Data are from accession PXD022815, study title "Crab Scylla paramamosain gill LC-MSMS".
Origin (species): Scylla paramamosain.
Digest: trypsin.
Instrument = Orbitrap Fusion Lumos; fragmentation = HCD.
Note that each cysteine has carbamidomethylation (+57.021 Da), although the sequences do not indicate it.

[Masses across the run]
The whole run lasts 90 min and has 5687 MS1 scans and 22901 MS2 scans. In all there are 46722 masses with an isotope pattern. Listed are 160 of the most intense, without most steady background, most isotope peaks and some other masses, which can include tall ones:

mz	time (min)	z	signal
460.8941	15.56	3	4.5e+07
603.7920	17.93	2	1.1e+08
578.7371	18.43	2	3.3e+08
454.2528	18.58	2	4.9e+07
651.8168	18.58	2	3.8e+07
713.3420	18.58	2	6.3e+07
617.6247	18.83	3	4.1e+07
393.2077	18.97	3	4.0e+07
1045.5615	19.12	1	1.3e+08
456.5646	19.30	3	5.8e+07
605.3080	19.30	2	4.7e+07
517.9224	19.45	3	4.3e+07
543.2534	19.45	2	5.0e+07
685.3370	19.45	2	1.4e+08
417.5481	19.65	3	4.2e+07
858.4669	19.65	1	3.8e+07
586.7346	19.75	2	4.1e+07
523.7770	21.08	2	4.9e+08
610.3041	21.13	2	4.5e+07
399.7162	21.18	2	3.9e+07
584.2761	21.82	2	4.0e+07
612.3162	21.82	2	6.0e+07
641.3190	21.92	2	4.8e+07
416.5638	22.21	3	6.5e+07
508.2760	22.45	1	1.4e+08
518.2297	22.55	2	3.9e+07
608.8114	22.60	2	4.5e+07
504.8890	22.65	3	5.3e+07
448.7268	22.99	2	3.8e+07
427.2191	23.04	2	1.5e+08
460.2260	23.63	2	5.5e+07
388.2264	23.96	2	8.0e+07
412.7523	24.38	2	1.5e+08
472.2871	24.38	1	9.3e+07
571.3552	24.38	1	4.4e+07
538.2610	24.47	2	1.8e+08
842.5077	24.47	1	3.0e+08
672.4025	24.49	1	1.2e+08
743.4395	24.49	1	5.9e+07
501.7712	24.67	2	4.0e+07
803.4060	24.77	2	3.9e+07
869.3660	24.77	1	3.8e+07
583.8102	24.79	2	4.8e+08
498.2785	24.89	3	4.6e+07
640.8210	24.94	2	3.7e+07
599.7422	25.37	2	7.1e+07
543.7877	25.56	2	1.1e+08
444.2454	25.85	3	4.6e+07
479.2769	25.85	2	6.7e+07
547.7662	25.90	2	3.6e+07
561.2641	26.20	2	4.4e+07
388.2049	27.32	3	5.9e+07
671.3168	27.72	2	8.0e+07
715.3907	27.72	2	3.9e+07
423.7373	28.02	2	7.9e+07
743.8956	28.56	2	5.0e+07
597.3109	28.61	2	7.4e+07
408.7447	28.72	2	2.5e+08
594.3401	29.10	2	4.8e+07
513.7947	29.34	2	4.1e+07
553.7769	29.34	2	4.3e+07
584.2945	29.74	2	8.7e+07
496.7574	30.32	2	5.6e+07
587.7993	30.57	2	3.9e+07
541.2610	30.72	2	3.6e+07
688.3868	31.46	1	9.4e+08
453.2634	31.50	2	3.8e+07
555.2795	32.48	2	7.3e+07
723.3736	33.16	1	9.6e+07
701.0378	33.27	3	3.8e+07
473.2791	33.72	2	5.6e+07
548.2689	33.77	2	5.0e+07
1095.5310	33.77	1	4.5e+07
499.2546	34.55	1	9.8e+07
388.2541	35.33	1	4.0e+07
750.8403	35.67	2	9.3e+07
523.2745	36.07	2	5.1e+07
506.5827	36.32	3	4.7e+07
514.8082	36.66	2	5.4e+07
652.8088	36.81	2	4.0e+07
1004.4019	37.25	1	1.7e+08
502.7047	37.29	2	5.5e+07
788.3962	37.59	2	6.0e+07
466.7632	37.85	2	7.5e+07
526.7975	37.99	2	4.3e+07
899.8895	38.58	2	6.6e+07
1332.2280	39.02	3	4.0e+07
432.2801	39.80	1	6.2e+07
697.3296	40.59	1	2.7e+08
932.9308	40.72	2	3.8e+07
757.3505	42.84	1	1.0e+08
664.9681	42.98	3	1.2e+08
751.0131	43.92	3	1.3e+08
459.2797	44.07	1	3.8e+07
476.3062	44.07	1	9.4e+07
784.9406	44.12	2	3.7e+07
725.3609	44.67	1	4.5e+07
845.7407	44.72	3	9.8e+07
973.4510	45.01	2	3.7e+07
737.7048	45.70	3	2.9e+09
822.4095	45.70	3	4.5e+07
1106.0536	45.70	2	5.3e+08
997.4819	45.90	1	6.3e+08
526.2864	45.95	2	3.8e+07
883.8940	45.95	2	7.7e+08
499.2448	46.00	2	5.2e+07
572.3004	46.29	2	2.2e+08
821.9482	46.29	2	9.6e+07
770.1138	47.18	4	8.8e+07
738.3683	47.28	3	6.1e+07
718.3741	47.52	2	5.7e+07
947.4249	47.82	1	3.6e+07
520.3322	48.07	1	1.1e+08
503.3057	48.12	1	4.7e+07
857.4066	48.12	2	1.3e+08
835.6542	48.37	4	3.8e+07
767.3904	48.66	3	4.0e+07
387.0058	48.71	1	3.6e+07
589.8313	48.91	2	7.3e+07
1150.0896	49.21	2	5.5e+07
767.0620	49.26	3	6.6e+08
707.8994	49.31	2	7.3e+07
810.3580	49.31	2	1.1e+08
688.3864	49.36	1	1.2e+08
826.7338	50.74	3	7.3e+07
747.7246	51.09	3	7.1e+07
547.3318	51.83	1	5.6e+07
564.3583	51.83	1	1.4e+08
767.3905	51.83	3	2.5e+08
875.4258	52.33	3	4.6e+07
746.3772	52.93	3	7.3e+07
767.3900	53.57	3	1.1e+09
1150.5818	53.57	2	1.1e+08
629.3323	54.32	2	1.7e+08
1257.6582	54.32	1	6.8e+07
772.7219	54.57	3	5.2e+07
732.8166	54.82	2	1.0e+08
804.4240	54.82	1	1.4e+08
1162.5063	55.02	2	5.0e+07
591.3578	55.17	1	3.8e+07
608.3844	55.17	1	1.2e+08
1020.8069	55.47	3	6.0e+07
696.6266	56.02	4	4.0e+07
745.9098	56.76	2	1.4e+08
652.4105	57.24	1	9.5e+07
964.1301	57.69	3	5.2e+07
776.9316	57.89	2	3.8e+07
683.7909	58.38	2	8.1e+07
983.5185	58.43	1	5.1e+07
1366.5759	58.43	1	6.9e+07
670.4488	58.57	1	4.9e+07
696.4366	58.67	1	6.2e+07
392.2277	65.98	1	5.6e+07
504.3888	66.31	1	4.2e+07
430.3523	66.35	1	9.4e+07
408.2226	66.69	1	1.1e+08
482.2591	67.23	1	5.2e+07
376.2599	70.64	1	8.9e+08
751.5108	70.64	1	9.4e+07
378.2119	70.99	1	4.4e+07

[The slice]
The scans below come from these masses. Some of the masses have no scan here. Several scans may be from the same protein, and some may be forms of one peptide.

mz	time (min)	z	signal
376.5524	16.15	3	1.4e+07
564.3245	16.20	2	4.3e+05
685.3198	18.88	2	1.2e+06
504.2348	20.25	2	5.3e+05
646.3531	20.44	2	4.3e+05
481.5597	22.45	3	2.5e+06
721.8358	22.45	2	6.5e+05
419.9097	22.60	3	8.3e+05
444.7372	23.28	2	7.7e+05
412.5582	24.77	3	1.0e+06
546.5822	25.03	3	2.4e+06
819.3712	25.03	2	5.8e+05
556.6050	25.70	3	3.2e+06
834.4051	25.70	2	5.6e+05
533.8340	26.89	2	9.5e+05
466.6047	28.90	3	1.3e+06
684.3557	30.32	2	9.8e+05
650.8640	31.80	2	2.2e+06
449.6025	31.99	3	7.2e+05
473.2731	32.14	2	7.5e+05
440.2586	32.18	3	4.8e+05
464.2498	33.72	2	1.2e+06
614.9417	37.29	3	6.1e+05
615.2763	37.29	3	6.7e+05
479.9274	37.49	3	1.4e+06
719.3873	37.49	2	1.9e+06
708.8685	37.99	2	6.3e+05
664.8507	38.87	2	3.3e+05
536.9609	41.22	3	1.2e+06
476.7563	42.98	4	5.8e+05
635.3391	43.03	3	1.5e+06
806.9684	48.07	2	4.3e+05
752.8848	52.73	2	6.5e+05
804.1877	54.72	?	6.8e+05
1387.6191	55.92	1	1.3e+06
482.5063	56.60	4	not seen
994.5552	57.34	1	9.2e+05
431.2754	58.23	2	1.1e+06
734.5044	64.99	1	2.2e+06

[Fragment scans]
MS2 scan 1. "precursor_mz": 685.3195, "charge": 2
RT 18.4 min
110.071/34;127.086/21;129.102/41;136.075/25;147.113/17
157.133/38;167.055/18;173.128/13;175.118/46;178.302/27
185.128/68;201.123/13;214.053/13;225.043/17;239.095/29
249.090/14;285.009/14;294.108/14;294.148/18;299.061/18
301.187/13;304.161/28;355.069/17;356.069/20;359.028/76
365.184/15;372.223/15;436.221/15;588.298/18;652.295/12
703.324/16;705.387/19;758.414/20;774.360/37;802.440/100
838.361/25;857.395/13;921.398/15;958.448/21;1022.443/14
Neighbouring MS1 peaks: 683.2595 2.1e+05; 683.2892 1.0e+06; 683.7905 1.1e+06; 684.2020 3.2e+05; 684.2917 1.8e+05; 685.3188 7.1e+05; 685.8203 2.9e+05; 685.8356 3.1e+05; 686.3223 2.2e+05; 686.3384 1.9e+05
Potential peptides:
1. LAVTM[+15.9949]ADSEAAM[+15.9949]K (prob. 0.99)
Source protein: Endoplasmic reticulum transmembrane protein (O3P69_002627, A0AAW0ULD1)
Interpreted peaks: 129.10 = y1-H2O, 147.11 = y1, 157.13 = a2, 185.13 = b2, 294.15 = y2, 301.19 = y3-CH4SO, 365.18 = y3, 372.22 = y4-CH4SO, 436.22 = y4, 588.30 = y6-CH4SO, 652.30 = y6, 703.32 = y7-CH4SO, 774.36 = y8-CH4SO, 838.36 = y8, 921.40 = y9-CH4SO, 1022.44 = y10-CH4SO

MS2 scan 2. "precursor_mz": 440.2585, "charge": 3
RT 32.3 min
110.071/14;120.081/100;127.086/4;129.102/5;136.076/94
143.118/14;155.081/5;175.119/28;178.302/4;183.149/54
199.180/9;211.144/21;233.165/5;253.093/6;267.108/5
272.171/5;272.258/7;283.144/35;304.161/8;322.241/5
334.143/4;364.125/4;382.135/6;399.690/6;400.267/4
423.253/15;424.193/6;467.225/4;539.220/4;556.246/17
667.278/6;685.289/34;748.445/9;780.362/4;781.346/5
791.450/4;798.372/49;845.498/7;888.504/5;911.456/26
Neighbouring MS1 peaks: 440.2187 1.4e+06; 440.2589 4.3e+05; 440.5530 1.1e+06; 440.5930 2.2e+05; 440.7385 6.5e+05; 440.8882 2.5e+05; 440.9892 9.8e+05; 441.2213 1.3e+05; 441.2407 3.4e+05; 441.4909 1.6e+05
Potential peptides:
1. [+43.0058]-GLFLPGYKKPR (prob. 0.30)
2. GLFLPGYK[+43.0058]KPR (prob. 0.10)
Source protein: 4-hydroxyphenylpyruvate dioxygenase (O3P69_012295, A0AAW0TD98), if the peptide is right
Interpreted peaks (top candidate): 120.08 = immonium F, 127.09 = int(PG-CO), 136.08 = immonium Y, 155.08 = int(PG), 175.12 = y1, 183.15 = int(LP-CO), 211.14 = int(LP), 272.17 = y2, 400.27 = y3, 423.25 = y7++, 748.45 = y6, 845.50 = y7

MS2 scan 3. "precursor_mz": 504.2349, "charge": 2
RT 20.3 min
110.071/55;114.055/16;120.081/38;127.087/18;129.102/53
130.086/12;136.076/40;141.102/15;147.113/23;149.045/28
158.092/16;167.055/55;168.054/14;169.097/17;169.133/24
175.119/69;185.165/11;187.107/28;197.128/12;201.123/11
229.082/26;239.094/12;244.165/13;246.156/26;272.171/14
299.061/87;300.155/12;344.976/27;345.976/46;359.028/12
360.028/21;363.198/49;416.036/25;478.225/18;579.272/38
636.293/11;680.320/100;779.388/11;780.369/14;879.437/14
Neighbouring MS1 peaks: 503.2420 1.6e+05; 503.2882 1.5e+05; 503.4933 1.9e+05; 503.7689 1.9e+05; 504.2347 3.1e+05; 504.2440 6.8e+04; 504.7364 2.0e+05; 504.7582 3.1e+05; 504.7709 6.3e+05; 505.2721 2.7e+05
Potential peptides:
1. [+42.0106]-ADVTTDSTR (prob. 0.99)
Source protein: Sorting nexin-3 (O3P69_007329, A0AAW0V2V6)
Interpreted peaks: 114.06 = b1, 158.09 = y1-NH3, 175.12 = y1, 229.08 = b2, 300.16 = a3, 363.20 = y3, 478.23 = y4, 579.27 = y5, 680.32 = y6, 779.39 = y7

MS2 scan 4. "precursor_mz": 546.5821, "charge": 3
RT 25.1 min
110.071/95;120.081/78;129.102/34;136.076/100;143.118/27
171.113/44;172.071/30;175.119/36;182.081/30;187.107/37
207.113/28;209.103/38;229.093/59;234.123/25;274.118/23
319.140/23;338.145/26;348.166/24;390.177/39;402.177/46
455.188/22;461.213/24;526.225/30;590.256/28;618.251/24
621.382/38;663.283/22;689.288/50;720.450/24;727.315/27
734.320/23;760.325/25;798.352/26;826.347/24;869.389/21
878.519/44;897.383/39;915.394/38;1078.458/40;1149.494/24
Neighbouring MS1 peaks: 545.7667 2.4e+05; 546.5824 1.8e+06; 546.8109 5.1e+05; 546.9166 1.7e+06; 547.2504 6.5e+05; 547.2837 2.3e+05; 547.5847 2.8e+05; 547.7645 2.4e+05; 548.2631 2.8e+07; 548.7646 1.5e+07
Potential peptides:
1. LGGNFAYSTHEAHAY (prob. 0.99)
Source protein: Cuticular protein (O3P69_002010, A0AAW0V4G5)
Interpreted peaks: 110.07 = immonium H, 120.08 = immonium F, 136.08 = immonium Y, 143.12 = a2, 171.11 = b2, 172.07 = int(GN), 182.08 = y1, 209.10 = int(AH), 229.09 = int(GGN), 319.14 = int(GNF), 338.15 = int(HEA), 390.18 = y3, 455.19 = int(STHE), 461.21 = y4, 590.26 = y5, 727.32 = y6, 734.32 = y13++, 897.38 = y8-H2O, 915.39 = y8, 1078.46 = y9, 1149.49 = y10

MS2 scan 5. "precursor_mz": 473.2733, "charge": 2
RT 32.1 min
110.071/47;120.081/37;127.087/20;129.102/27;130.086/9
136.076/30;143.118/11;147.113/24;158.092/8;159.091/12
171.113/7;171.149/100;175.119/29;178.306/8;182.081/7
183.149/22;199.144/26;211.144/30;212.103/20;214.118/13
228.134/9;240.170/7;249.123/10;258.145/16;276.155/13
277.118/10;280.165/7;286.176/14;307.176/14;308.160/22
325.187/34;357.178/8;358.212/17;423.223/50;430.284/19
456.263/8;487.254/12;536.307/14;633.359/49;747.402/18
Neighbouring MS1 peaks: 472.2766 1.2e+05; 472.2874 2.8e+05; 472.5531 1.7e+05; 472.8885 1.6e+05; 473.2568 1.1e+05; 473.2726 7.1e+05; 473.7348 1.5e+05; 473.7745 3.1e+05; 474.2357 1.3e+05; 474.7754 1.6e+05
Potential peptides:
1. VVNPLFEK (prob. 0.99)
Source protein: 60S ribosomal protein L7a (O3P69_005995, A0AAW0U953)
Interpreted peaks: 120.08 = immonium F, 129.10 = y1-H2O, 130.09 = y1-NH3, 147.11 = y1, 171.15 = a2, 183.15 = int(PL-CO), 199.14 = b2, 211.14 = int(PL), 212.10 = int(NP), 214.12 = int(VN), 249.12 = int(FE-CO), 258.15 = y2-H2O, 276.16 = y2, 277.12 = int(FE), 325.19 = int(NPL), 358.21 = int(PLF), 423.22 = y3, 487.25 = int(PLFE), 536.31 = y4, 633.36 = y5, 747.40 = y6

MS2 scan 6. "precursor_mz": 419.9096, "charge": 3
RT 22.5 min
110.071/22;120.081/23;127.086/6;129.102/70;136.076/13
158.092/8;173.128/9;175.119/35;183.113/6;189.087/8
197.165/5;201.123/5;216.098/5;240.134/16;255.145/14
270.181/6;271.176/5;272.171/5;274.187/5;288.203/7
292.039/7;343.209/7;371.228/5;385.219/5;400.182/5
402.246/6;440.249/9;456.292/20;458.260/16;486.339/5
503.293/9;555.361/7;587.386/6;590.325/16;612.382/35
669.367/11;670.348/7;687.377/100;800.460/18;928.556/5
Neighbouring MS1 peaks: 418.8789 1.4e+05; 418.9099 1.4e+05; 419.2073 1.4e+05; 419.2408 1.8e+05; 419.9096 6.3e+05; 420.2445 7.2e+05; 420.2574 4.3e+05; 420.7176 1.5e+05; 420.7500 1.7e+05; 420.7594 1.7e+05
Potential peptides:
1. LSEKLPSTNLR (prob. 0.99)
Source protein: 4-hydroxyphenylpyruvate dioxygenase (O3P69_012295, A0AAW0TD98)
Interpreted peaks: 158.09 = y1-NH3, 173.13 = a2, 175.12 = y1, 183.11 = b2-H2O, 189.09 = int(ST), 201.12 = b2, 216.10 = int(TN), 271.18 = y2-NH3, 288.20 = y2, 371.23 = int(EKL), 385.22 = y3-NH3, 400.18 = int(PSTN), 402.25 = y3, 440.25 = b4-H2O, 458.26 = b4, 503.29 = y4, 590.33 = y5, 669.37 = y6-H2O, 670.35 = y6-NH3, 687.38 = y6, 800.46 = y7, 928.56 = y8

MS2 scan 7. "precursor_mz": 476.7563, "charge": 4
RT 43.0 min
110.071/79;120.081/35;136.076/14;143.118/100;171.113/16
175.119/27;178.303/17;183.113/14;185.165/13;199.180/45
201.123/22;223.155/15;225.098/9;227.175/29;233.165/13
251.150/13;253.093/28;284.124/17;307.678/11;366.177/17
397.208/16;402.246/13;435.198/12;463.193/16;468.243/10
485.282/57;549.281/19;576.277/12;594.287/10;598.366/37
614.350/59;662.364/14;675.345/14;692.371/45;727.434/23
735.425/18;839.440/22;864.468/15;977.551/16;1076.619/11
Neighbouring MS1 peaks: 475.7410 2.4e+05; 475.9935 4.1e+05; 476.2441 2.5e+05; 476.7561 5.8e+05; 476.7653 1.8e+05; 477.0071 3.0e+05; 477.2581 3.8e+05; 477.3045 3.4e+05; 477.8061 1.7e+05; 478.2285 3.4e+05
Potential peptides:
1. GLEVDHLVIEHIM[+15.9949]VQR (prob. 0.90)
Source protein: Large ribosomal subunit protein uL22 (O3P69_003831, A0AAW0UDI0)
Interpreted peaks: 110.07 = immonium H, 143.12 = a2, 171.11 = b2, 175.12 = y1, 366.18 = int(DHL), 402.25 = y3, 485.28 = y4-CH4SO, 549.28 = y4, 598.37 = y5-CH4SO, 662.36 = y5, 735.43 = y6-CH4SO, 864.47 = y7-CH4SO, 977.55 = y8-CH4SO, 1076.62 = y9-CH4SO

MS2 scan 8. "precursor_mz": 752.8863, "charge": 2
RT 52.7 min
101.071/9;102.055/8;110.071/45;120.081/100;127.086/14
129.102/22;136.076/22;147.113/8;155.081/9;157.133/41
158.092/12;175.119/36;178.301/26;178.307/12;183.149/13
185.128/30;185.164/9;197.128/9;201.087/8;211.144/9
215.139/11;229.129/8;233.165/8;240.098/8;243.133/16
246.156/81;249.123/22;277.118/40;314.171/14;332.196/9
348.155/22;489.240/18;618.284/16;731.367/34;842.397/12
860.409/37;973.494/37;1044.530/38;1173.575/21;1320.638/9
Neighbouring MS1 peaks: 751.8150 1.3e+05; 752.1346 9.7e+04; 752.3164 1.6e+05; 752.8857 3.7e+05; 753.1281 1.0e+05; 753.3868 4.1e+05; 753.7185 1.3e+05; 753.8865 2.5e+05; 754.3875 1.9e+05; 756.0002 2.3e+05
Potential peptides:
1. ALFEAIELEQDAR (prob. 0.99)
Source protein: 4-hydroxyphenylpyruvate dioxygenase (O3P69_012295, A0AAW0TD98)
Interpreted peaks: 101.07 = immonium Q, 102.06 = immonium E, 120.08 = immonium F, 157.13 = a2, 158.09 = y1-NH3, 175.12 = y1, 185.13 = b2, 201.09 = int(EA), 215.14 = int(IE-CO), 229.13 = y2-NH3, 243.13 = int(IE), 246.16 = y2, 249.12 = int(FE-CO), 277.12 = int(FE), 314.17 = int(EAI), 332.20 = b3, 348.16 = int(FEA), 489.24 = y4, 618.28 = y5, 731.37 = y6, 842.40 = y7-H2O, 860.41 = y7, 973.49 = y8, 1044.53 = y9, 1173.58 = y10, 1320.64 = y11

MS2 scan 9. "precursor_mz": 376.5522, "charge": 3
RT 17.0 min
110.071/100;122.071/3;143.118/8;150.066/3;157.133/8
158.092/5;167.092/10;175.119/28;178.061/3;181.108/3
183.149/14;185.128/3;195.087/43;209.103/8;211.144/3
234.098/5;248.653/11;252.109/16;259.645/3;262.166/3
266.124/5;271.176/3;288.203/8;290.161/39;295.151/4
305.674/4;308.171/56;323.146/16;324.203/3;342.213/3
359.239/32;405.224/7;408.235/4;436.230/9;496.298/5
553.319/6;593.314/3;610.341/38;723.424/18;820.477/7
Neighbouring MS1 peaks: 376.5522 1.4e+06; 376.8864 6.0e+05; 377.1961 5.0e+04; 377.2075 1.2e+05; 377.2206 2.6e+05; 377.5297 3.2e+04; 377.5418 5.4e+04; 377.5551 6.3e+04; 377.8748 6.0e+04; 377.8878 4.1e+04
Potential peptides:
1. HGLPLGGHAIR (prob. 0.99)
Source protein: Peptidase C1A papain C-terminal domain-containing protein (O3P69_019610, A0AAW0SYC0)
Interpreted peaks: 110.07 = immonium H, 157.13 = int(AI-CO), 158.09 = y1-NH3, 167.09 = a2, 175.12 = y1, 181.11 = int(HA-CO), 183.15 = int(LP-CO), 185.13 = int(AI), 195.09 = b2, 209.10 = int(HA), 211.14 = int(LP), 248.65 = y4++, 252.11 = int(GGH), 266.12 = int(GHA), 271.18 = y2-NH3, 288.20 = y2, 290.16 = b3-H2O, 305.67 = y6++, 308.17 = b3, 323.15 = int(GGHA), 342.21 = y3-NH3, 359.24 = y3, 405.22 = b4, 496.30 = y4, 553.32 = y5, 593.31 = y6-NH3, 610.34 = y6, 723.42 = y7, 820.48 = y8

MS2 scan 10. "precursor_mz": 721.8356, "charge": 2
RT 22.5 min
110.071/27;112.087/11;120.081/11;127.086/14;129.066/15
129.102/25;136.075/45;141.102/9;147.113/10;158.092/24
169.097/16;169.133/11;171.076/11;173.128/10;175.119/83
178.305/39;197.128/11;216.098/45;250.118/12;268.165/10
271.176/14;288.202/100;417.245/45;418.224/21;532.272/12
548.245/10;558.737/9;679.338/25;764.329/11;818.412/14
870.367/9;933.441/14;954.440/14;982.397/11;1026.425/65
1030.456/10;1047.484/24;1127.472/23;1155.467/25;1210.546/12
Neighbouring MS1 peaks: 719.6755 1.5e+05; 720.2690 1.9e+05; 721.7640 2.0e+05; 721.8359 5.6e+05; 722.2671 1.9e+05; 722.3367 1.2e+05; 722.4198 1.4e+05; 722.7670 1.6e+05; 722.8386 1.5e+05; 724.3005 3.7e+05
Potential peptides:
1. TNYNDRFDEIR (prob. 0.99)
Source protein: 60S ribosomal protein L7a (O3P69_005995, A0AAW0U953)
Interpreted peaks: 112.09 = immonium R-NH3, 120.08 = immonium F, 136.08 = immonium Y, 158.09 = y1-NH3, 175.12 = y1, 216.10 = b2, 271.18 = y2-NH3, 288.20 = y2, 417.25 = y3, 418.22 = y6++, 532.27 = y4, 548.25 = int(RFDE), 679.34 = y5, 764.33 = b6, 818.41 = y6-NH3, 933.44 = y7-NH3, 1026.43 = b8, 1047.48 = y8-NH3, 1127.47 = a9, 1155.47 = b9, 1210.55 = y9-NH3

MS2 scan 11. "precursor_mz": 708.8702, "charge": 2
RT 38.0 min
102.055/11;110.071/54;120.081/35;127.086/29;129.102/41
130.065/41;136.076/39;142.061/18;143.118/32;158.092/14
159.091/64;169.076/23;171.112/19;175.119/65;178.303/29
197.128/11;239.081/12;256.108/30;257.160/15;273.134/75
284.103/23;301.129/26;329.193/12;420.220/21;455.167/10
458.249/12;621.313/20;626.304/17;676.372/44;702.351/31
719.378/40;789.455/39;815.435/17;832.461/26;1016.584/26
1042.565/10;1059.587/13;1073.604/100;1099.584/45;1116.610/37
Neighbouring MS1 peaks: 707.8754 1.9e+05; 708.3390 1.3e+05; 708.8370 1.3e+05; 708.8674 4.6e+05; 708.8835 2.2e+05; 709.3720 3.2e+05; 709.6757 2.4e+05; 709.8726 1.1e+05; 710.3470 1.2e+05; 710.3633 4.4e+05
Potential peptides:
1. NWGGGLLGAK[+43.0058]SASR (prob. 0.35)
Source protein: 60S ribosomal protein L7a (O3P69_005995, A0AAW0U953), if the peptide is right
Interpreted peaks: 143.12 = int(GL-CO), 158.09 = y1-NH3, 159.09 = immonium W, 171.11 = int(GL), 175.12 = y1, 273.13 = a2, 284.10 = b2-NH3, 301.13 = b2, 420.22 = y4, 455.17 = b5-NH3, 702.35 = y7-NH3, 719.38 = y7, 815.44 = y8-NH3, 832.46 = y8, 1042.57 = y11-NH3, 1059.59 = y11, 1099.58 = y12-NH3, 1116.61 = y12

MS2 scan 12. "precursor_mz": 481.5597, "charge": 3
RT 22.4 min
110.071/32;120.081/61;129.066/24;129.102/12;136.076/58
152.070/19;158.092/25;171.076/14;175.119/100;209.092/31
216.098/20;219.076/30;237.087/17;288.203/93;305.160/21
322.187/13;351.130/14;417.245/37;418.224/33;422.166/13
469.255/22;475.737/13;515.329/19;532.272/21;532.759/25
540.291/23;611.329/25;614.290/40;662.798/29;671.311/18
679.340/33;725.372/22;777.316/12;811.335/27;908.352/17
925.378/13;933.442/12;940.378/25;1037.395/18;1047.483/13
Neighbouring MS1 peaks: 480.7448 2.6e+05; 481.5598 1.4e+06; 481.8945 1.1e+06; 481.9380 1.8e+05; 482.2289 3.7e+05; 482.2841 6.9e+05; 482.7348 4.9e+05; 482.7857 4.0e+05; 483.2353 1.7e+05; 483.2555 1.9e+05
The same neutral mass as scan 10, at another charge and at about the same time. Recurring here: scan 10's b2, y1, y2, y3, y4, y5 and y6++.
Potential peptides:
1. TNYNDRFDEIR (prob. 0.99)
Source protein: 60S ribosomal protein L7a (O3P69_005995, A0AAW0U953)
Interpreted peaks: 120.08 = immonium F, 136.08 = immonium Y, 158.09 = y1-NH3, 175.12 = y1, 216.10 = b2, 288.20 = y2, 417.25 = y3, 418.22 = y6++, 475.74 = y7++, 532.27 = y4, 532.76 = y8++, 614.29 = y9++, 662.80 = y10-NH3++, 671.31 = y10++, 679.34 = y5, 933.44 = y7-NH3, 1047.48 = y8-NH3

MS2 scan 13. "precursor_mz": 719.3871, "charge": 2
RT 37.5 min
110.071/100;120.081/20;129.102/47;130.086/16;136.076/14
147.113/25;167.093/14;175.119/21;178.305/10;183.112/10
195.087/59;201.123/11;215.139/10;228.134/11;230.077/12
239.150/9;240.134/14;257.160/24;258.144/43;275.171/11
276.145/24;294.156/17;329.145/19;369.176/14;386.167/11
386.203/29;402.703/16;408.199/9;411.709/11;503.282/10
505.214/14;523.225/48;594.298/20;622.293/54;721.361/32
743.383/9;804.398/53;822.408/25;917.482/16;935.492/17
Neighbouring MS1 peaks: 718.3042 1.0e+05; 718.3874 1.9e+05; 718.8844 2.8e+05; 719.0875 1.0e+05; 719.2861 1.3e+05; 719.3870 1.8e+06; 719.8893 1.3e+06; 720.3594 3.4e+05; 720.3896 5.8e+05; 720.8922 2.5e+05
Potential peptides:
1. HGVNDVVTLVEQK (prob. 0.99)
Source protein: 60S ribosomal protein L7a (O3P69_005995, A0AAW0U953)
Interpreted peaks: 110.07 = immonium H, 129.10 = y1-H2O, 130.09 = y1-NH3, 147.11 = y1, 167.09 = a2, 183.11 = int(VT-H2O), 195.09 = b2, 201.12 = int(VT), 215.14 = int(TL), 230.08 = int(ND), 257.16 = y2-H2O, 258.14 = y2-NH3, 275.17 = y2, 276.15 = b3-H2O, 294.16 = b3, 329.15 = int(VND), 386.17 = int(GVND), 386.20 = y3-H2O, 402.70 = b8-H2O++, 408.20 = b4, 411.71 = b8++, 503.28 = y4, 505.21 = b5-H2O, 523.23 = b5, 594.30 = a6, 622.29 = b6, 721.36 = b7, 804.40 = b8-H2O, 822.41 = b8, 917.48 = b9-H2O, 935.49 = b9

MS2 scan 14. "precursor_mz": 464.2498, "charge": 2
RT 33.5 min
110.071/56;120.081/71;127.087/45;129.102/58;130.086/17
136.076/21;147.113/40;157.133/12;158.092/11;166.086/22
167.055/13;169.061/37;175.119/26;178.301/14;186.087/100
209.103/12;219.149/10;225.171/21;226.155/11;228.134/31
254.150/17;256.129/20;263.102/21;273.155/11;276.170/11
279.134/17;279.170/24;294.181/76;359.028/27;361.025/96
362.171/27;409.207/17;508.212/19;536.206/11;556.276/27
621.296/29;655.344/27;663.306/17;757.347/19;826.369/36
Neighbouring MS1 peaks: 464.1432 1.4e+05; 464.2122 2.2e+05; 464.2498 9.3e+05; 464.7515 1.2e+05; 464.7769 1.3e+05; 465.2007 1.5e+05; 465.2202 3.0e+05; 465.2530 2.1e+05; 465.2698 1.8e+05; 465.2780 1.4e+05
Potential peptides:
1. TK[+43.0058]VFDFK (prob. 0.85)
Source protein: Isocitrate dehydrogenase [NADP] (O3P69_013028, A0AAW0TS96)
Interpreted peaks: 120.08 = immonium F, 129.10 = y1-H2O, 130.09 = y1-NH3, 147.11 = y1, 256.13 = b2-NH3, 273.16 = b2, 276.17 = y2-H2O, 294.18 = y2, 362.17 = int(VFD), 409.21 = y3, 556.28 = y4, 655.34 = y5

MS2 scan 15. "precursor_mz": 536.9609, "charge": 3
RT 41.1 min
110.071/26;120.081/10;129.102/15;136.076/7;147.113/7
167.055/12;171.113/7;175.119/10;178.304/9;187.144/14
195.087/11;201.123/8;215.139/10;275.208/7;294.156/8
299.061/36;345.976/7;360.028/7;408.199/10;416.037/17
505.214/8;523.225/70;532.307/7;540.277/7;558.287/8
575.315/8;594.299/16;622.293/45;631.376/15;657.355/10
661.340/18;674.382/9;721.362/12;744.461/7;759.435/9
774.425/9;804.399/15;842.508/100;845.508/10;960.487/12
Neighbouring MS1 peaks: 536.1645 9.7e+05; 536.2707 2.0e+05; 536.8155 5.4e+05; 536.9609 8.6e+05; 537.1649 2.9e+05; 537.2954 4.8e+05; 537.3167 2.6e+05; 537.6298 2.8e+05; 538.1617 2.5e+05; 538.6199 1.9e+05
Potential peptides: none found

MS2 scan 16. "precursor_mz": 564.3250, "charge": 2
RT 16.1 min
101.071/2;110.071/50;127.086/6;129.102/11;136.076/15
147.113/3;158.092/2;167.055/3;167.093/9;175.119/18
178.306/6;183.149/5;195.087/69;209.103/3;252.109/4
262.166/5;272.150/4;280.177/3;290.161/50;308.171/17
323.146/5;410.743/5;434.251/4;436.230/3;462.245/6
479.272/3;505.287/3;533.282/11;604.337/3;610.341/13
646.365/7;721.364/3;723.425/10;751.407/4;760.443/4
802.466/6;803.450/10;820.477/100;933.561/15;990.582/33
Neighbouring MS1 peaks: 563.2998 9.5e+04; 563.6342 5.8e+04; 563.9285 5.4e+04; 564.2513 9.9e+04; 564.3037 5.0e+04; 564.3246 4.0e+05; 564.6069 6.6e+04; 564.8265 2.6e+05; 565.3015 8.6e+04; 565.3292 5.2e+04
The same neutral mass as scan 9, in a different charge state. The peaks in common include scan 9's b2, b3, y1, y6, y7 and y8.
Potential peptides:
1. HGLPLGGHAIR (prob. 0.99)
Source protein: Peptidase C1A papain C-terminal domain-containing protein (O3P69_019610, A0AAW0SYC0)
Interpreted peaks: 110.07 = immonium H, 158.09 = y1-NH3, 167.09 = a2, 175.12 = y1, 195.09 = b2, 209.10 = int(HA), 252.11 = int(GGH), 280.18 = a3, 290.16 = b3-H2O, 308.17 = b3, 323.15 = int(GGHA), 410.74 = y8++, 462.25 = int(PLGGH), 479.27 = y4-NH3, 533.28 = int(PLGGHA), 610.34 = y6, 723.43 = y7, 803.45 = y8-NH3, 820.48 = y8, 933.56 = y9, 990.58 = y10

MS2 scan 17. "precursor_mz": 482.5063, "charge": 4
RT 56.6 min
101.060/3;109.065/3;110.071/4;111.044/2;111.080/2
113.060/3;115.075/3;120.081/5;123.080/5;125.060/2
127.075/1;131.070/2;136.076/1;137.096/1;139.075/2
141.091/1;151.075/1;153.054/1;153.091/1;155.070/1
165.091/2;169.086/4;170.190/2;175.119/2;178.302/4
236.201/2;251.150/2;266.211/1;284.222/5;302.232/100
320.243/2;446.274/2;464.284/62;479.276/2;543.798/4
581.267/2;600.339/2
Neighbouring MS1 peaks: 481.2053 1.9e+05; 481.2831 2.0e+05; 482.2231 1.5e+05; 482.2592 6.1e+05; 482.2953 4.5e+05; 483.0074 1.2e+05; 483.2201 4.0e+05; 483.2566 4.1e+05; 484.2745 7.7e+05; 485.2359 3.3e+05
Potential peptides:
1. LHTNDFLEAIREELAR (prob. 0.90)
Source protein: Isocitrate dehydrogenase [NADP] (O3P69_013028, A0AAW0TS96)
Interpreted peaks: 110.07 = immonium H, 120.08 = immonium F, 175.12 = y1, 251.15 = b2, 479.28 = y8++, 543.80 = y9++, 581.27 = b5, 600.34 = y10++

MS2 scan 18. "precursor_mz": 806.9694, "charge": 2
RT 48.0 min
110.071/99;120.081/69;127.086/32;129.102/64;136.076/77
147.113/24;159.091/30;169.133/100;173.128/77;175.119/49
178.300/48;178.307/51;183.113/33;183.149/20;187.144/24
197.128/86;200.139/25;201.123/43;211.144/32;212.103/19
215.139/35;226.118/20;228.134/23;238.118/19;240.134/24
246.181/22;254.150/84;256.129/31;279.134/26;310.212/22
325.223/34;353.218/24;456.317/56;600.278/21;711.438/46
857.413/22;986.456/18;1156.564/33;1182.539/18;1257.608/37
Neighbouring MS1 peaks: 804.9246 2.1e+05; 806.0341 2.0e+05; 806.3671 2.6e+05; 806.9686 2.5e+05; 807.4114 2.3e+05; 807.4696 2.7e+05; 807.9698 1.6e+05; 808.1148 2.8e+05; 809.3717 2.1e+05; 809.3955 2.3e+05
Potential peptides:
1. TVPVGVSYVPGTPIVK (prob. 0.90)
Source protein: Cuticular protein (O3P69_002010, A0AAW0V4G5)
Interpreted peaks: 129.10 = y1-H2O, 136.08 = immonium Y, 147.11 = y1, 173.13 = a2, 183.11 = b2-H2O, 201.12 = b2, 238.12 = int(PGT-H2O), 246.18 = y2, 254.15 = int(PVG), 256.13 = int(PGT), 310.21 = int(PIV), 353.22 = int(VPVG), 456.32 = y4, 711.44 = y7

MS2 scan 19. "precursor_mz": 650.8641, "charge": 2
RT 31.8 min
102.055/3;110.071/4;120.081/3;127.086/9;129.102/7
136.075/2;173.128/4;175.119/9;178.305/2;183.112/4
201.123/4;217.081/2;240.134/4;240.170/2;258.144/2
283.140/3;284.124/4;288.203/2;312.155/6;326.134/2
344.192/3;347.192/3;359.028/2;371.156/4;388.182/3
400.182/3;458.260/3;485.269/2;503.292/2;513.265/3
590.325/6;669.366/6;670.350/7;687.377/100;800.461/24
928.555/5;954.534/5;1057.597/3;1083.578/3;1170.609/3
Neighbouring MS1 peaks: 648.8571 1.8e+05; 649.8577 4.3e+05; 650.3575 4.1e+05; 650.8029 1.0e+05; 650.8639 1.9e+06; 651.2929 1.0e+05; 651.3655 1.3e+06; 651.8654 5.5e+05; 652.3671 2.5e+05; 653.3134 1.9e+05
Compared with scan 6, the neutral mass is about 43.01 Da heavier. Recurring here: scan 6's b2, y1, y2, y4, y5, y6 and y7.
Potential peptides:
1. LSEK[+43.0058]LPSTNLR (prob. 0.90)
Source protein: 4-hydroxyphenylpyruvate dioxygenase (O3P69_012295, A0AAW0TD98)
Interpreted peaks: 102.06 = immonium E, 173.13 = a2, 175.12 = y1, 183.11 = b2-H2O, 201.12 = b2, 217.08 = int(SE), 288.20 = y2, 312.16 = b3-H2O, 344.19 = y6++, 388.18 = int(SEK[+43.0058]), 400.18 = int(PSTN), 503.29 = y4, 513.27 = int(PSTNL), 590.33 = y5, 669.37 = y6-H2O, 670.35 = y6-NH3, 687.38 = y6, 800.46 = y7, 954.53 = y8-NH3, 1083.58 = y9-NH3, 1170.61 = y10-NH3

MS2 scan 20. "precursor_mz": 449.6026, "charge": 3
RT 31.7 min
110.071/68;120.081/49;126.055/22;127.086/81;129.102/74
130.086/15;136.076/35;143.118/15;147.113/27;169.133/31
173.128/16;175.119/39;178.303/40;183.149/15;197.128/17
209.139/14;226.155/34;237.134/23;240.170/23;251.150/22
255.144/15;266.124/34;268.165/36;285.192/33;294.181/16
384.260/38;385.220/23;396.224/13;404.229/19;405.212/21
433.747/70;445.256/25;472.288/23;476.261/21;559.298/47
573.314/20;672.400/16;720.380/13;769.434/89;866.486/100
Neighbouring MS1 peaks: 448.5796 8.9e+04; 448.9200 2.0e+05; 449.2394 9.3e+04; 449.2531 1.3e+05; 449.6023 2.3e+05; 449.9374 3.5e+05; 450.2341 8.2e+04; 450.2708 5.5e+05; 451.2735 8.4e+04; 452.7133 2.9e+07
Potential peptides:
1. LK[+43.0058]VPPPIHQFK (prob. 0.55)
2. [+43.0058]-LKVPPPIHQFK (prob. 0.30)
Source protein: 60S ribosomal protein L7a (O3P69_005995, A0AAW0U953)
Interpreted peaks (top candidate): 110.07 = immonium H, 120.08 = immonium F, 129.10 = y1-H2O, 130.09 = y1-NH3, 147.11 = y1, 169.13 = int(VP-CO), 197.13 = int(VP), 251.15 = int(IH), 266.12 = int(HQ), 268.17 = b2-NH3, 285.19 = b2, 294.18 = y2, 384.26 = b3, 385.22 = y6++, 404.23 = y3-H2O, 405.21 = y3-NH3, 433.75 = y7++, 445.26 = int(PPIH), 476.26 = int(PIHQ), 559.30 = y4, 573.31 = int(PPIHQ), 720.38 = int(PPIHQF), 769.43 = y6, 866.49 = y7

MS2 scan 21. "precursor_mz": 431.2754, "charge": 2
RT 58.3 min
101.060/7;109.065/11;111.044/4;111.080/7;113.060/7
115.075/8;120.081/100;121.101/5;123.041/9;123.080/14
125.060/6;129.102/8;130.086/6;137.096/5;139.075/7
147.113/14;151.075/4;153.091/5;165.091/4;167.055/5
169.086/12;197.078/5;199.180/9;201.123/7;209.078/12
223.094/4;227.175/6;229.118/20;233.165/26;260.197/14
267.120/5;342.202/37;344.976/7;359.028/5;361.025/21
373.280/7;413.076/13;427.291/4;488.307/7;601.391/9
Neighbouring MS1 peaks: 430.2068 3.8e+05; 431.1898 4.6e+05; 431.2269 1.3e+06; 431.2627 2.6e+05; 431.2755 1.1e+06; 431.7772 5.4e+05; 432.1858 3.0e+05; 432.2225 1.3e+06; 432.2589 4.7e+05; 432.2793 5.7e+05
Potential peptides:
1. FLLDLLK (prob. 0.95)
Source protein: Large ribosomal subunit protein uL22 (O3P69_003831, A0AAW0UDI0)
Interpreted peaks: 120.08 = immonium F, 129.10 = y1-H2O, 130.09 = y1-NH3, 147.11 = y1, 233.17 = a2, 260.20 = y2, 342.20 = int(LLD), 373.28 = y3, 488.31 = y4, 601.39 = y5

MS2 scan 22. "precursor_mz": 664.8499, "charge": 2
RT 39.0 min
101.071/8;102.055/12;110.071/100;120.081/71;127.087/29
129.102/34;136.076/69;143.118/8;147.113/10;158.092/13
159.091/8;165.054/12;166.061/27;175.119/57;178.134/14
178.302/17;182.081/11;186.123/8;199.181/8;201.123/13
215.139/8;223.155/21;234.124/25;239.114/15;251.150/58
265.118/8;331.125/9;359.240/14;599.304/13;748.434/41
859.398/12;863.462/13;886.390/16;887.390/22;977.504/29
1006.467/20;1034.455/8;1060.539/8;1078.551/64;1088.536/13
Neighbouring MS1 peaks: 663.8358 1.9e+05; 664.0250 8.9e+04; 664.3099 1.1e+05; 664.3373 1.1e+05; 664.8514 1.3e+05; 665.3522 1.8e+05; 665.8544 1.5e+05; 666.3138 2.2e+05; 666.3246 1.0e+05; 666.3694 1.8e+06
Potential peptides:
1. LHTNDFLEAIR (prob. 0.99)
Source protein: Isocitrate dehydrogenase [NADP] (O3P69_013028, A0AAW0TS96)
Interpreted peaks: 102.06 = immonium E, 110.07 = immonium H, 120.08 = immonium F, 158.09 = y1-NH3, 175.12 = y1, 223.16 = a2, 239.11 = int(HT), 251.15 = b2, 331.13 = int(TND), 359.24 = y3, 599.30 = y10-H2O++, 748.43 = y6, 863.46 = y7, 977.50 = y8, 1060.54 = y9-H2O, 1078.55 = y9

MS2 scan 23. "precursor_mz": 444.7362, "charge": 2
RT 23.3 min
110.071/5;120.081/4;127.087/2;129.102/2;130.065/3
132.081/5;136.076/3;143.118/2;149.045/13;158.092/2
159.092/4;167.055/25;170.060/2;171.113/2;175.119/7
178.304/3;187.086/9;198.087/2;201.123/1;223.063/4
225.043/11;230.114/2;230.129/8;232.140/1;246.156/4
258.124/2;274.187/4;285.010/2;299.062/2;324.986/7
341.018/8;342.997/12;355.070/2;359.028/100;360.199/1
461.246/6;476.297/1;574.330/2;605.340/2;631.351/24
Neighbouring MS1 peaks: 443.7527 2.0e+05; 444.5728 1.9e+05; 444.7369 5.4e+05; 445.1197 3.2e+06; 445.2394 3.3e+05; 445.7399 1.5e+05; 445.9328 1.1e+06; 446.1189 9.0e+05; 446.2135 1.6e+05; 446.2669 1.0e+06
Potential peptides:
1. AWGITQGR (prob. 0.95)
Source protein: Large ribosomal subunit protein uL22 (O3P69_003831, A0AAW0UDI0)
Interpreted peaks: 158.09 = y1-NH3, 159.09 = immonium W, 175.12 = y1, 230.13 = a2, 232.14 = y2, 258.12 = b2, 360.20 = y3, 461.25 = y4, 574.33 = y5, 631.35 = y6

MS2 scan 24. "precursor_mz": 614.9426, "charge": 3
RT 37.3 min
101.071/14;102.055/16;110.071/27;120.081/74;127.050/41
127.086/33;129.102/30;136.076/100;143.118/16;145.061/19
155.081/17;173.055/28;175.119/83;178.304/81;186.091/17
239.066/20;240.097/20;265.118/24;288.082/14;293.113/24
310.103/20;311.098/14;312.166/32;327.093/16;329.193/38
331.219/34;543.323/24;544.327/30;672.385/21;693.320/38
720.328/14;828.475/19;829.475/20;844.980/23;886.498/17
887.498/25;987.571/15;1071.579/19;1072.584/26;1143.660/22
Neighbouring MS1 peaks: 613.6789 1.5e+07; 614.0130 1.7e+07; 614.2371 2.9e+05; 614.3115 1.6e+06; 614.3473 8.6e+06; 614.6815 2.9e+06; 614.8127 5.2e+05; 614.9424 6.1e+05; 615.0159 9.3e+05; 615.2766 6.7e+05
Potential peptides:
1. GDDGIYEEEFIEDRR (prob. 0.90)
Source protein: Sorting nexin-3 (O3P69_007329, A0AAW0V2V6)
Interpreted peaks: 102.06 = immonium E, 120.08 = immonium F, 136.08 = immonium Y, 145.06 = a2, 173.06 = b2, 175.12 = y1, 288.08 = b3, 327.09 = b4-H2O, 331.22 = y2, 693.32 = y10++

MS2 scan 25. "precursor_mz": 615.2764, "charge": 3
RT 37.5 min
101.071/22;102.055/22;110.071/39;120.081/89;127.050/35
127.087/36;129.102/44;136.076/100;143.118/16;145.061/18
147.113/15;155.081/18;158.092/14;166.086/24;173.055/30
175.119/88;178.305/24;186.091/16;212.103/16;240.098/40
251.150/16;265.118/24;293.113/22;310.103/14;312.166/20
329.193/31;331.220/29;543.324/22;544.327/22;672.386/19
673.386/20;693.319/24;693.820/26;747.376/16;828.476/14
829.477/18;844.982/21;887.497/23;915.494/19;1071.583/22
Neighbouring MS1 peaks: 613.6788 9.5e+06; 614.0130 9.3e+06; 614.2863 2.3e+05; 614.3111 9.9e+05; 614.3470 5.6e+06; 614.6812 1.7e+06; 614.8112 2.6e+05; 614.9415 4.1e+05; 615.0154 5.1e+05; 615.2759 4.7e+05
Potential peptides:
1. GDDGIYEEEFIEDRR selected as M+1 (prob. 0.60)
Source protein: Sorting nexin-3 (O3P69_007329, A0AAW0V2V6), if the peptide is right
Interpreted peaks: 102.06 = immonium E, 120.08 = immonium F, 136.08 = immonium Y, 145.06 = a2, 158.09 = y1-NH3, 173.06 = b2, 175.12 = y1, 331.22 = y2, 693.32 = y10++, 693.82 = y10++ 13C

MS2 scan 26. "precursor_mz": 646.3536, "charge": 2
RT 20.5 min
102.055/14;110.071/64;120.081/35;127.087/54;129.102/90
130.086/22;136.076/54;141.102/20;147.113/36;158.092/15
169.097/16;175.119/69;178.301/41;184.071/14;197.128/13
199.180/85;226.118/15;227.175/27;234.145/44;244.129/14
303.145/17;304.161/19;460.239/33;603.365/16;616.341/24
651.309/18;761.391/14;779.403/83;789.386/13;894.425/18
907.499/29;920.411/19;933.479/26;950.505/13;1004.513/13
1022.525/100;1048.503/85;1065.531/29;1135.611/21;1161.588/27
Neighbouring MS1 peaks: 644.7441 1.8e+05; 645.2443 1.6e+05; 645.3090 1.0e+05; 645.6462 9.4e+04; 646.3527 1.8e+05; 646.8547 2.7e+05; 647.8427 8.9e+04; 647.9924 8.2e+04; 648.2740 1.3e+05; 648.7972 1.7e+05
Potential peptides:
1. LLDK[+43.0058]YRPESK (prob. 0.45)
2. [+43.0058]-LLDKYRPESK (prob. 0.40)
Source protein: 60S ribosomal protein L7a (O3P69_005995, A0AAW0U953)
Interpreted peaks (top candidate): 102.06 = immonium E, 129.10 = y1-H2O, 130.09 = y1-NH3, 136.08 = immonium Y, 147.11 = y1, 199.18 = a2, 227.18 = b2, 234.15 = y2, 460.24 = y4, 616.34 = y5, 761.39 = y6-H2O, 779.40 = y6, 933.48 = y7-NH3, 950.51 = y7, 1048.50 = y8-NH3, 1065.53 = y8, 1161.59 = y9-NH3

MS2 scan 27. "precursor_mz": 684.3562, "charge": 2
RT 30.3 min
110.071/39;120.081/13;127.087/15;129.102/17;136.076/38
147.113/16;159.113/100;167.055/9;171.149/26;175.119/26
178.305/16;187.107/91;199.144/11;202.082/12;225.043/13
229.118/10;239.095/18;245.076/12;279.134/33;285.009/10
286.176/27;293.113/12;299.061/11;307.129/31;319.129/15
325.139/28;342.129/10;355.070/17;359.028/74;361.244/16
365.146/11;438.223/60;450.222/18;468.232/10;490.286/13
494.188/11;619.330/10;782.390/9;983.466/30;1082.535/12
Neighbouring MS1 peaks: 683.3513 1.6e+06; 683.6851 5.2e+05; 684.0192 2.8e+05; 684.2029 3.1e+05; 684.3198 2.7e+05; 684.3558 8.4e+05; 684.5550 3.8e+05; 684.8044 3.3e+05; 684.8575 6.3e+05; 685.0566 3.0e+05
Potential peptides:
1. SVVVSNYEETIK (prob. 0.99)
Source protein: 4-hydroxyphenylpyruvate dioxygenase (O3P69_012295, A0AAW0TD98)
Interpreted peaks: 129.10 = y1-H2O, 136.08 = immonium Y, 147.11 = y1, 159.11 = a2, 187.11 = b2, 286.18 = b3, 361.24 = y3, 365.15 = int(SNY), 490.29 = y4, 494.19 = int(SNYE), 619.33 = y5, 782.39 = y6, 983.47 = y8, 1082.54 = y9

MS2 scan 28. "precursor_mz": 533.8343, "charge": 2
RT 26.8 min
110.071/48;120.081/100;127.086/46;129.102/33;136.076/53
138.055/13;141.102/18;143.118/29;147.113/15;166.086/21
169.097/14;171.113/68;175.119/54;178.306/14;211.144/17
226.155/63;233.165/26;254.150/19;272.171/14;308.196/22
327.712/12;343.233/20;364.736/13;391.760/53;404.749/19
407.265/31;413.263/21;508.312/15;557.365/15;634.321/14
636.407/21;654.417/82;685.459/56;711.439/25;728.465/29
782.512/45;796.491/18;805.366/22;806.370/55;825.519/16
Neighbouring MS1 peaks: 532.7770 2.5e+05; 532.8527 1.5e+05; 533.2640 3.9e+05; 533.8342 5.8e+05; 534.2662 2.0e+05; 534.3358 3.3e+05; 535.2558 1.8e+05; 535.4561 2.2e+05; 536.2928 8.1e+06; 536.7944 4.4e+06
Potential peptides:
1. VAAPPLVTK[+43.0058]K (prob. 0.35)
Source protein: 60S ribosomal protein L7a (O3P69_005995, A0AAW0U953), if the peptide is right
Interpreted peaks: 129.10 = y1-H2O, 143.12 = a2, 147.11 = y1, 171.11 = b2, 364.74 = y6++, 404.75 = y7-NH3++, 413.26 = y7++, 711.44 = y6-NH3, 728.47 = y6, 825.52 = y7

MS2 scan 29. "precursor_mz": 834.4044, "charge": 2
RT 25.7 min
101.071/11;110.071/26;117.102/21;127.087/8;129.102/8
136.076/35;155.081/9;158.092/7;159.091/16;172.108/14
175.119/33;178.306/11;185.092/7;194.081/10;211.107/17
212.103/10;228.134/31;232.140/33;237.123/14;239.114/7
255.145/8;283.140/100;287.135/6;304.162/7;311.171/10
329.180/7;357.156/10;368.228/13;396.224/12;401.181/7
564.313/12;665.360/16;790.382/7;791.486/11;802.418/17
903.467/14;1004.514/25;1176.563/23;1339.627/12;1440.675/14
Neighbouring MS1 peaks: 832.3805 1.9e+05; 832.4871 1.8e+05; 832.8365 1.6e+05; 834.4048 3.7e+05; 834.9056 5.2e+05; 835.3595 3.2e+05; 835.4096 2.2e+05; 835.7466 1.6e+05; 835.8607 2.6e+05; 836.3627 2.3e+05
Potential peptides:
1. VQTYGDTTHTFIER (prob. 0.99)
Source protein: 4-hydroxyphenylpyruvate dioxygenase (O3P69_012295, A0AAW0TD98)
Interpreted peaks: 101.07 = immonium Q, 110.07 = immonium H, 136.08 = immonium Y, 158.09 = y1-NH3, 175.12 = y1, 211.11 = b2-NH3, 228.13 = b2, 239.11 = int(TH), 287.14 = y2-NH3, 304.16 = y2, 311.17 = b3-H2O, 329.18 = b3, 564.31 = y4, 665.36 = y5, 802.42 = y6, 903.47 = y7, 1004.51 = y8, 1176.56 = y10, 1339.63 = y11, 1440.68 = y12

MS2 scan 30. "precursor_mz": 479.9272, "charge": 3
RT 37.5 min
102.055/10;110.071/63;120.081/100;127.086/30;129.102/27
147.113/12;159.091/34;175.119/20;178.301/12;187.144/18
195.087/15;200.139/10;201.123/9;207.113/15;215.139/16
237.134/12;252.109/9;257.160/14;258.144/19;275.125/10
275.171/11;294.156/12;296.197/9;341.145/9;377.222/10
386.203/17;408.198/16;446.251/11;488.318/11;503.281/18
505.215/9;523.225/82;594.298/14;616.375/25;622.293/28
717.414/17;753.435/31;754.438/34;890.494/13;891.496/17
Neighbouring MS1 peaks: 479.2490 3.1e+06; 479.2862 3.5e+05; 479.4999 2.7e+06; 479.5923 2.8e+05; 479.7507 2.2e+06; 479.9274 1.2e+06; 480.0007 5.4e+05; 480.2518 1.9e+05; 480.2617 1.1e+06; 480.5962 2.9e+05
Same neutral mass as scan 13, in a different charge state and at about the same time. Shared peaks include that scan's b2, b3, b4, b5, b6, y1, y2 and y4.
Potential peptides:
1. HGVNDVVTLVEQK (prob. 0.99)
Source protein: 60S ribosomal protein L7a (O3P69_005995, A0AAW0U953)
Interpreted peaks: 102.06 = immonium E, 110.07 = immonium H, 129.10 = y1-H2O, 147.11 = y1, 187.14 = int(TL-CO), 195.09 = b2, 201.12 = int(VT), 215.14 = int(TL), 257.16 = y2-H2O, 258.14 = y2-NH3, 275.17 = y2, 294.16 = b3, 386.20 = y3-H2O, 408.20 = b4, 503.28 = y4, 505.22 = b5-H2O, 523.23 = b5, 594.30 = a6, 622.29 = b6, 717.41 = y6

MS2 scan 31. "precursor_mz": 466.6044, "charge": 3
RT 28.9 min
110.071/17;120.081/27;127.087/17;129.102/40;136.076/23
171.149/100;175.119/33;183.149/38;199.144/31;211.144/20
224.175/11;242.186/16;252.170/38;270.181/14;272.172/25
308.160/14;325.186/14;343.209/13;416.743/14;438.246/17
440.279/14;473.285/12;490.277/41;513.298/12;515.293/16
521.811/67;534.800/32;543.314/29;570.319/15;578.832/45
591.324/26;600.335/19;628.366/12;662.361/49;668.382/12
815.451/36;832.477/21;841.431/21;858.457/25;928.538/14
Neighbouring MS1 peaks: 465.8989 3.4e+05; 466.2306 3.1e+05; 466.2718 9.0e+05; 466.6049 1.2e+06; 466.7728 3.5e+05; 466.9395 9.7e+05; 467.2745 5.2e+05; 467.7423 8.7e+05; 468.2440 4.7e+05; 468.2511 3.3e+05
Potential peptides: none found

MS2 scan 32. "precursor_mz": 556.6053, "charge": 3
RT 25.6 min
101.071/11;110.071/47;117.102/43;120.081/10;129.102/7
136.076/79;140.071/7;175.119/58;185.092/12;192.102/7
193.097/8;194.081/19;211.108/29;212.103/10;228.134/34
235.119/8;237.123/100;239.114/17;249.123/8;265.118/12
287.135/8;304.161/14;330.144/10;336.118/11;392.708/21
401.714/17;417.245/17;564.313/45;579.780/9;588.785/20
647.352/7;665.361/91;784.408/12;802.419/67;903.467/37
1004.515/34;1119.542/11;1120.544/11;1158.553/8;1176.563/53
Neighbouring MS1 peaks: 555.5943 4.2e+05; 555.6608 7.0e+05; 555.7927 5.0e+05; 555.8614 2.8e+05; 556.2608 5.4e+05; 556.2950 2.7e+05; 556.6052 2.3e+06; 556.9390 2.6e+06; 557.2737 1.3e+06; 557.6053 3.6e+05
Same neutral mass as scan 29, at another charge and at about the same time. Shared peaks include scan 29's y1, y2, y4, y5, y6, y7, y8 and y10.
Potential peptides:
1. VQTYGDTTHTFIER (prob. 0.99)
Source protein: 4-hydroxyphenylpyruvate dioxygenase (O3P69_012295, A0AAW0TD98)
Interpreted peaks: 101.07 = immonium Q, 110.07 = immonium H, 120.08 = immonium F, 136.08 = immonium Y, 175.12 = y1, 211.11 = b2-NH3, 228.13 = b2, 237.12 = int(TY-CO), 239.11 = int(TH), 249.12 = int(TF), 265.12 = int(TY), 287.14 = y2-NH3, 304.16 = y2, 336.12 = int(YGD), 392.71 = y6-H2O++, 401.71 = y6++, 417.25 = y3, 564.31 = y4, 579.78 = y10-H2O++, 588.79 = y10++, 647.35 = y5-H2O, 665.36 = y5, 784.41 = y6-H2O, 802.42 = y6, 903.47 = y7, 1004.52 = y8, 1119.54 = y9, 1120.54 = y9 13C, 1158.55 = y10-H2O, 1176.56 = y10

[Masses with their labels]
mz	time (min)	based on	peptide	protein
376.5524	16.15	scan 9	HGLPLGGHAIR	Peptidase C1A papain C-terminal domain-containing protein (A0AAW0SYC0)
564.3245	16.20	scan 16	HGLPLGGHAIR	Peptidase C1A papain C-terminal domain-containing protein (A0AAW0SYC0)
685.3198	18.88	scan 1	LAVTM[+15.9949]ADSEAAM[+15.9949]K	Endoplasmic reticulum transmembrane protein (A0AAW0ULD1)
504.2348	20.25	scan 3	[+42.0106]-ADVTTDSTR	Sorting nexin-3 (A0AAW0V2V6)
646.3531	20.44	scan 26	LLDK[+43.0058]YRPESK (site uncertain)	60S ribosomal protein L7a (A0AAW0U953)
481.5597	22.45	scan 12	TNYNDRFDEIR	60S ribosomal protein L7a (A0AAW0U953)
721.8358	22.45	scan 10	TNYNDRFDEIR	60S ribosomal protein L7a (A0AAW0U953)
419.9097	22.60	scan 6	LSEKLPSTNLR	4-hydroxyphenylpyruvate dioxygenase (A0AAW0TD98)
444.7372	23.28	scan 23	AWGITQGR	Large ribosomal subunit protein uL22 (A0AAW0UDI0)
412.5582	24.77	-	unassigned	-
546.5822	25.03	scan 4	LGGNFAYSTHEAHAY	Cuticular protein (A0AAW0V4G5)
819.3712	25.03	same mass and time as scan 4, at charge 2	LGGNFAYSTHEAHAY	Cuticular protein (A0AAW0V4G5)
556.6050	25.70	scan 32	VQTYGDTTHTFIER	4-hydroxyphenylpyruvate dioxygenase (A0AAW0TD98)
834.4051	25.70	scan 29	VQTYGDTTHTFIER	4-hydroxyphenylpyruvate dioxygenase (A0AAW0TD98)
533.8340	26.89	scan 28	VAAPPLVTK[+43.0058]K (only a guess)	60S ribosomal protein L7a (A0AAW0U953), if the peptide is right
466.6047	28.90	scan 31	unassigned	-
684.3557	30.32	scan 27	SVVVSNYEETIK	4-hydroxyphenylpyruvate dioxygenase (A0AAW0TD98)
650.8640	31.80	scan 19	LSEK[+43.0058]LPSTNLR	4-hydroxyphenylpyruvate dioxygenase (A0AAW0TD98)
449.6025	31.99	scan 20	LK[+43.0058]VPPPIHQFK (site uncertain)	60S ribosomal protein L7a (A0AAW0U953)
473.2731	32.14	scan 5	VVNPLFEK	60S ribosomal protein L7a (A0AAW0U953)
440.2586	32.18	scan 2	[+43.0058]-GLFLPGYKKPR (only a guess)	4-hydroxyphenylpyruvate dioxygenase (A0AAW0TD98), if the peptide is right
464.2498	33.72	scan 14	TK[+43.0058]VFDFK	Isocitrate dehydrogenase [NADP] (A0AAW0TS96)
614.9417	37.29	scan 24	GDDGIYEEEFIEDRR	Sorting nexin-3 (A0AAW0V2V6)
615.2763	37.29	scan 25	GDDGIYEEEFIEDRR selected as M+1 (uncertain)	Sorting nexin-3 (A0AAW0V2V6), if the peptide is right
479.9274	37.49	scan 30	HGVNDVVTLVEQK	60S ribosomal protein L7a (A0AAW0U953)
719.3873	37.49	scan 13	HGVNDVVTLVEQK	60S ribosomal protein L7a (A0AAW0U953)
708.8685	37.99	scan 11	NWGGGLLGAK[+43.0058]SASR (only a guess)	60S ribosomal protein L7a (A0AAW0U953), if the peptide is right
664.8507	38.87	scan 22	LHTNDFLEAIR	Isocitrate dehydrogenase [NADP] (A0AAW0TS96)
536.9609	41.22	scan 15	unassigned	-
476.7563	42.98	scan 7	GLEVDHLVIEHIM[+15.9949]VQR	Large ribosomal subunit protein uL22 (A0AAW0UDI0)
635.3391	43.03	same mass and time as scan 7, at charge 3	GLEVDHLVIEHIM[+15.9949]VQR	Large ribosomal subunit protein uL22 (A0AAW0UDI0)
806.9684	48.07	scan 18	TVPVGVSYVPGTPIVK	Cuticular protein (A0AAW0V4G5)
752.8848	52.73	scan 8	ALFEAIELEQDAR	4-hydroxyphenylpyruvate dioxygenase (A0AAW0TD98)
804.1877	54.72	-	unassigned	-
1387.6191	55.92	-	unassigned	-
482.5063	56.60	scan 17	LHTNDFLEAIREELAR	Isocitrate dehydrogenase [NADP] (A0AAW0TS96)
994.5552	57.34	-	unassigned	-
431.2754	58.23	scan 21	FLLDLLK	Large ribosomal subunit protein uL22 (A0AAW0UDI0)
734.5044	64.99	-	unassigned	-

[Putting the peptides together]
- Scans 3 and 24: 2 peptides of Sorting nexin-3 (O3P69_007329, A0AAW0V2V6). These scans cover residues 2-10 and 106-120 of its 163 residues. Scan 25 may belong here too.
- Scans 4 and 18: 2 peptides of Cuticular protein (O3P69_002010, A0AAW0V4G5). These scans cover residues 183-197 and 208-223 of its 276 residues.
- Scans 5, 10, 12, 13, 20, 26 and 30: 5 peptides of 60S ribosomal protein L7a (O3P69_005995, A0AAW0U953). These scans cover residues 33-40, 80-90, 104-113, 144-156 and 230-240 of its 271 residues. Scans 11 and 28 may belong here too.
- Scans 6, 8, 19, 27, 29 and 32: 4 peptides of 4-hydroxyphenylpyruvate dioxygenase (O3P69_012295, A0AAW0TD98). These scans cover residues 136-149, 170-180, 227-238 and 367-379 of its 382 residues. Scan 2 may belong here too.
- Scans 7, 21 and 23: 3 peptides of Large ribosomal subunit protein uL22 (O3P69_003831, A0AAW0UDI0). These scans cover residues 135-142, 150-156 and 166-181 of its 244 residues.
- Scans 14, 17 and 22: 3 peptides of Isocitrate dehydrogenase [NADP] (O3P69_013028, A0AAW0TS96). These scans cover residues 207-213 and 432-447 of its 450 residues.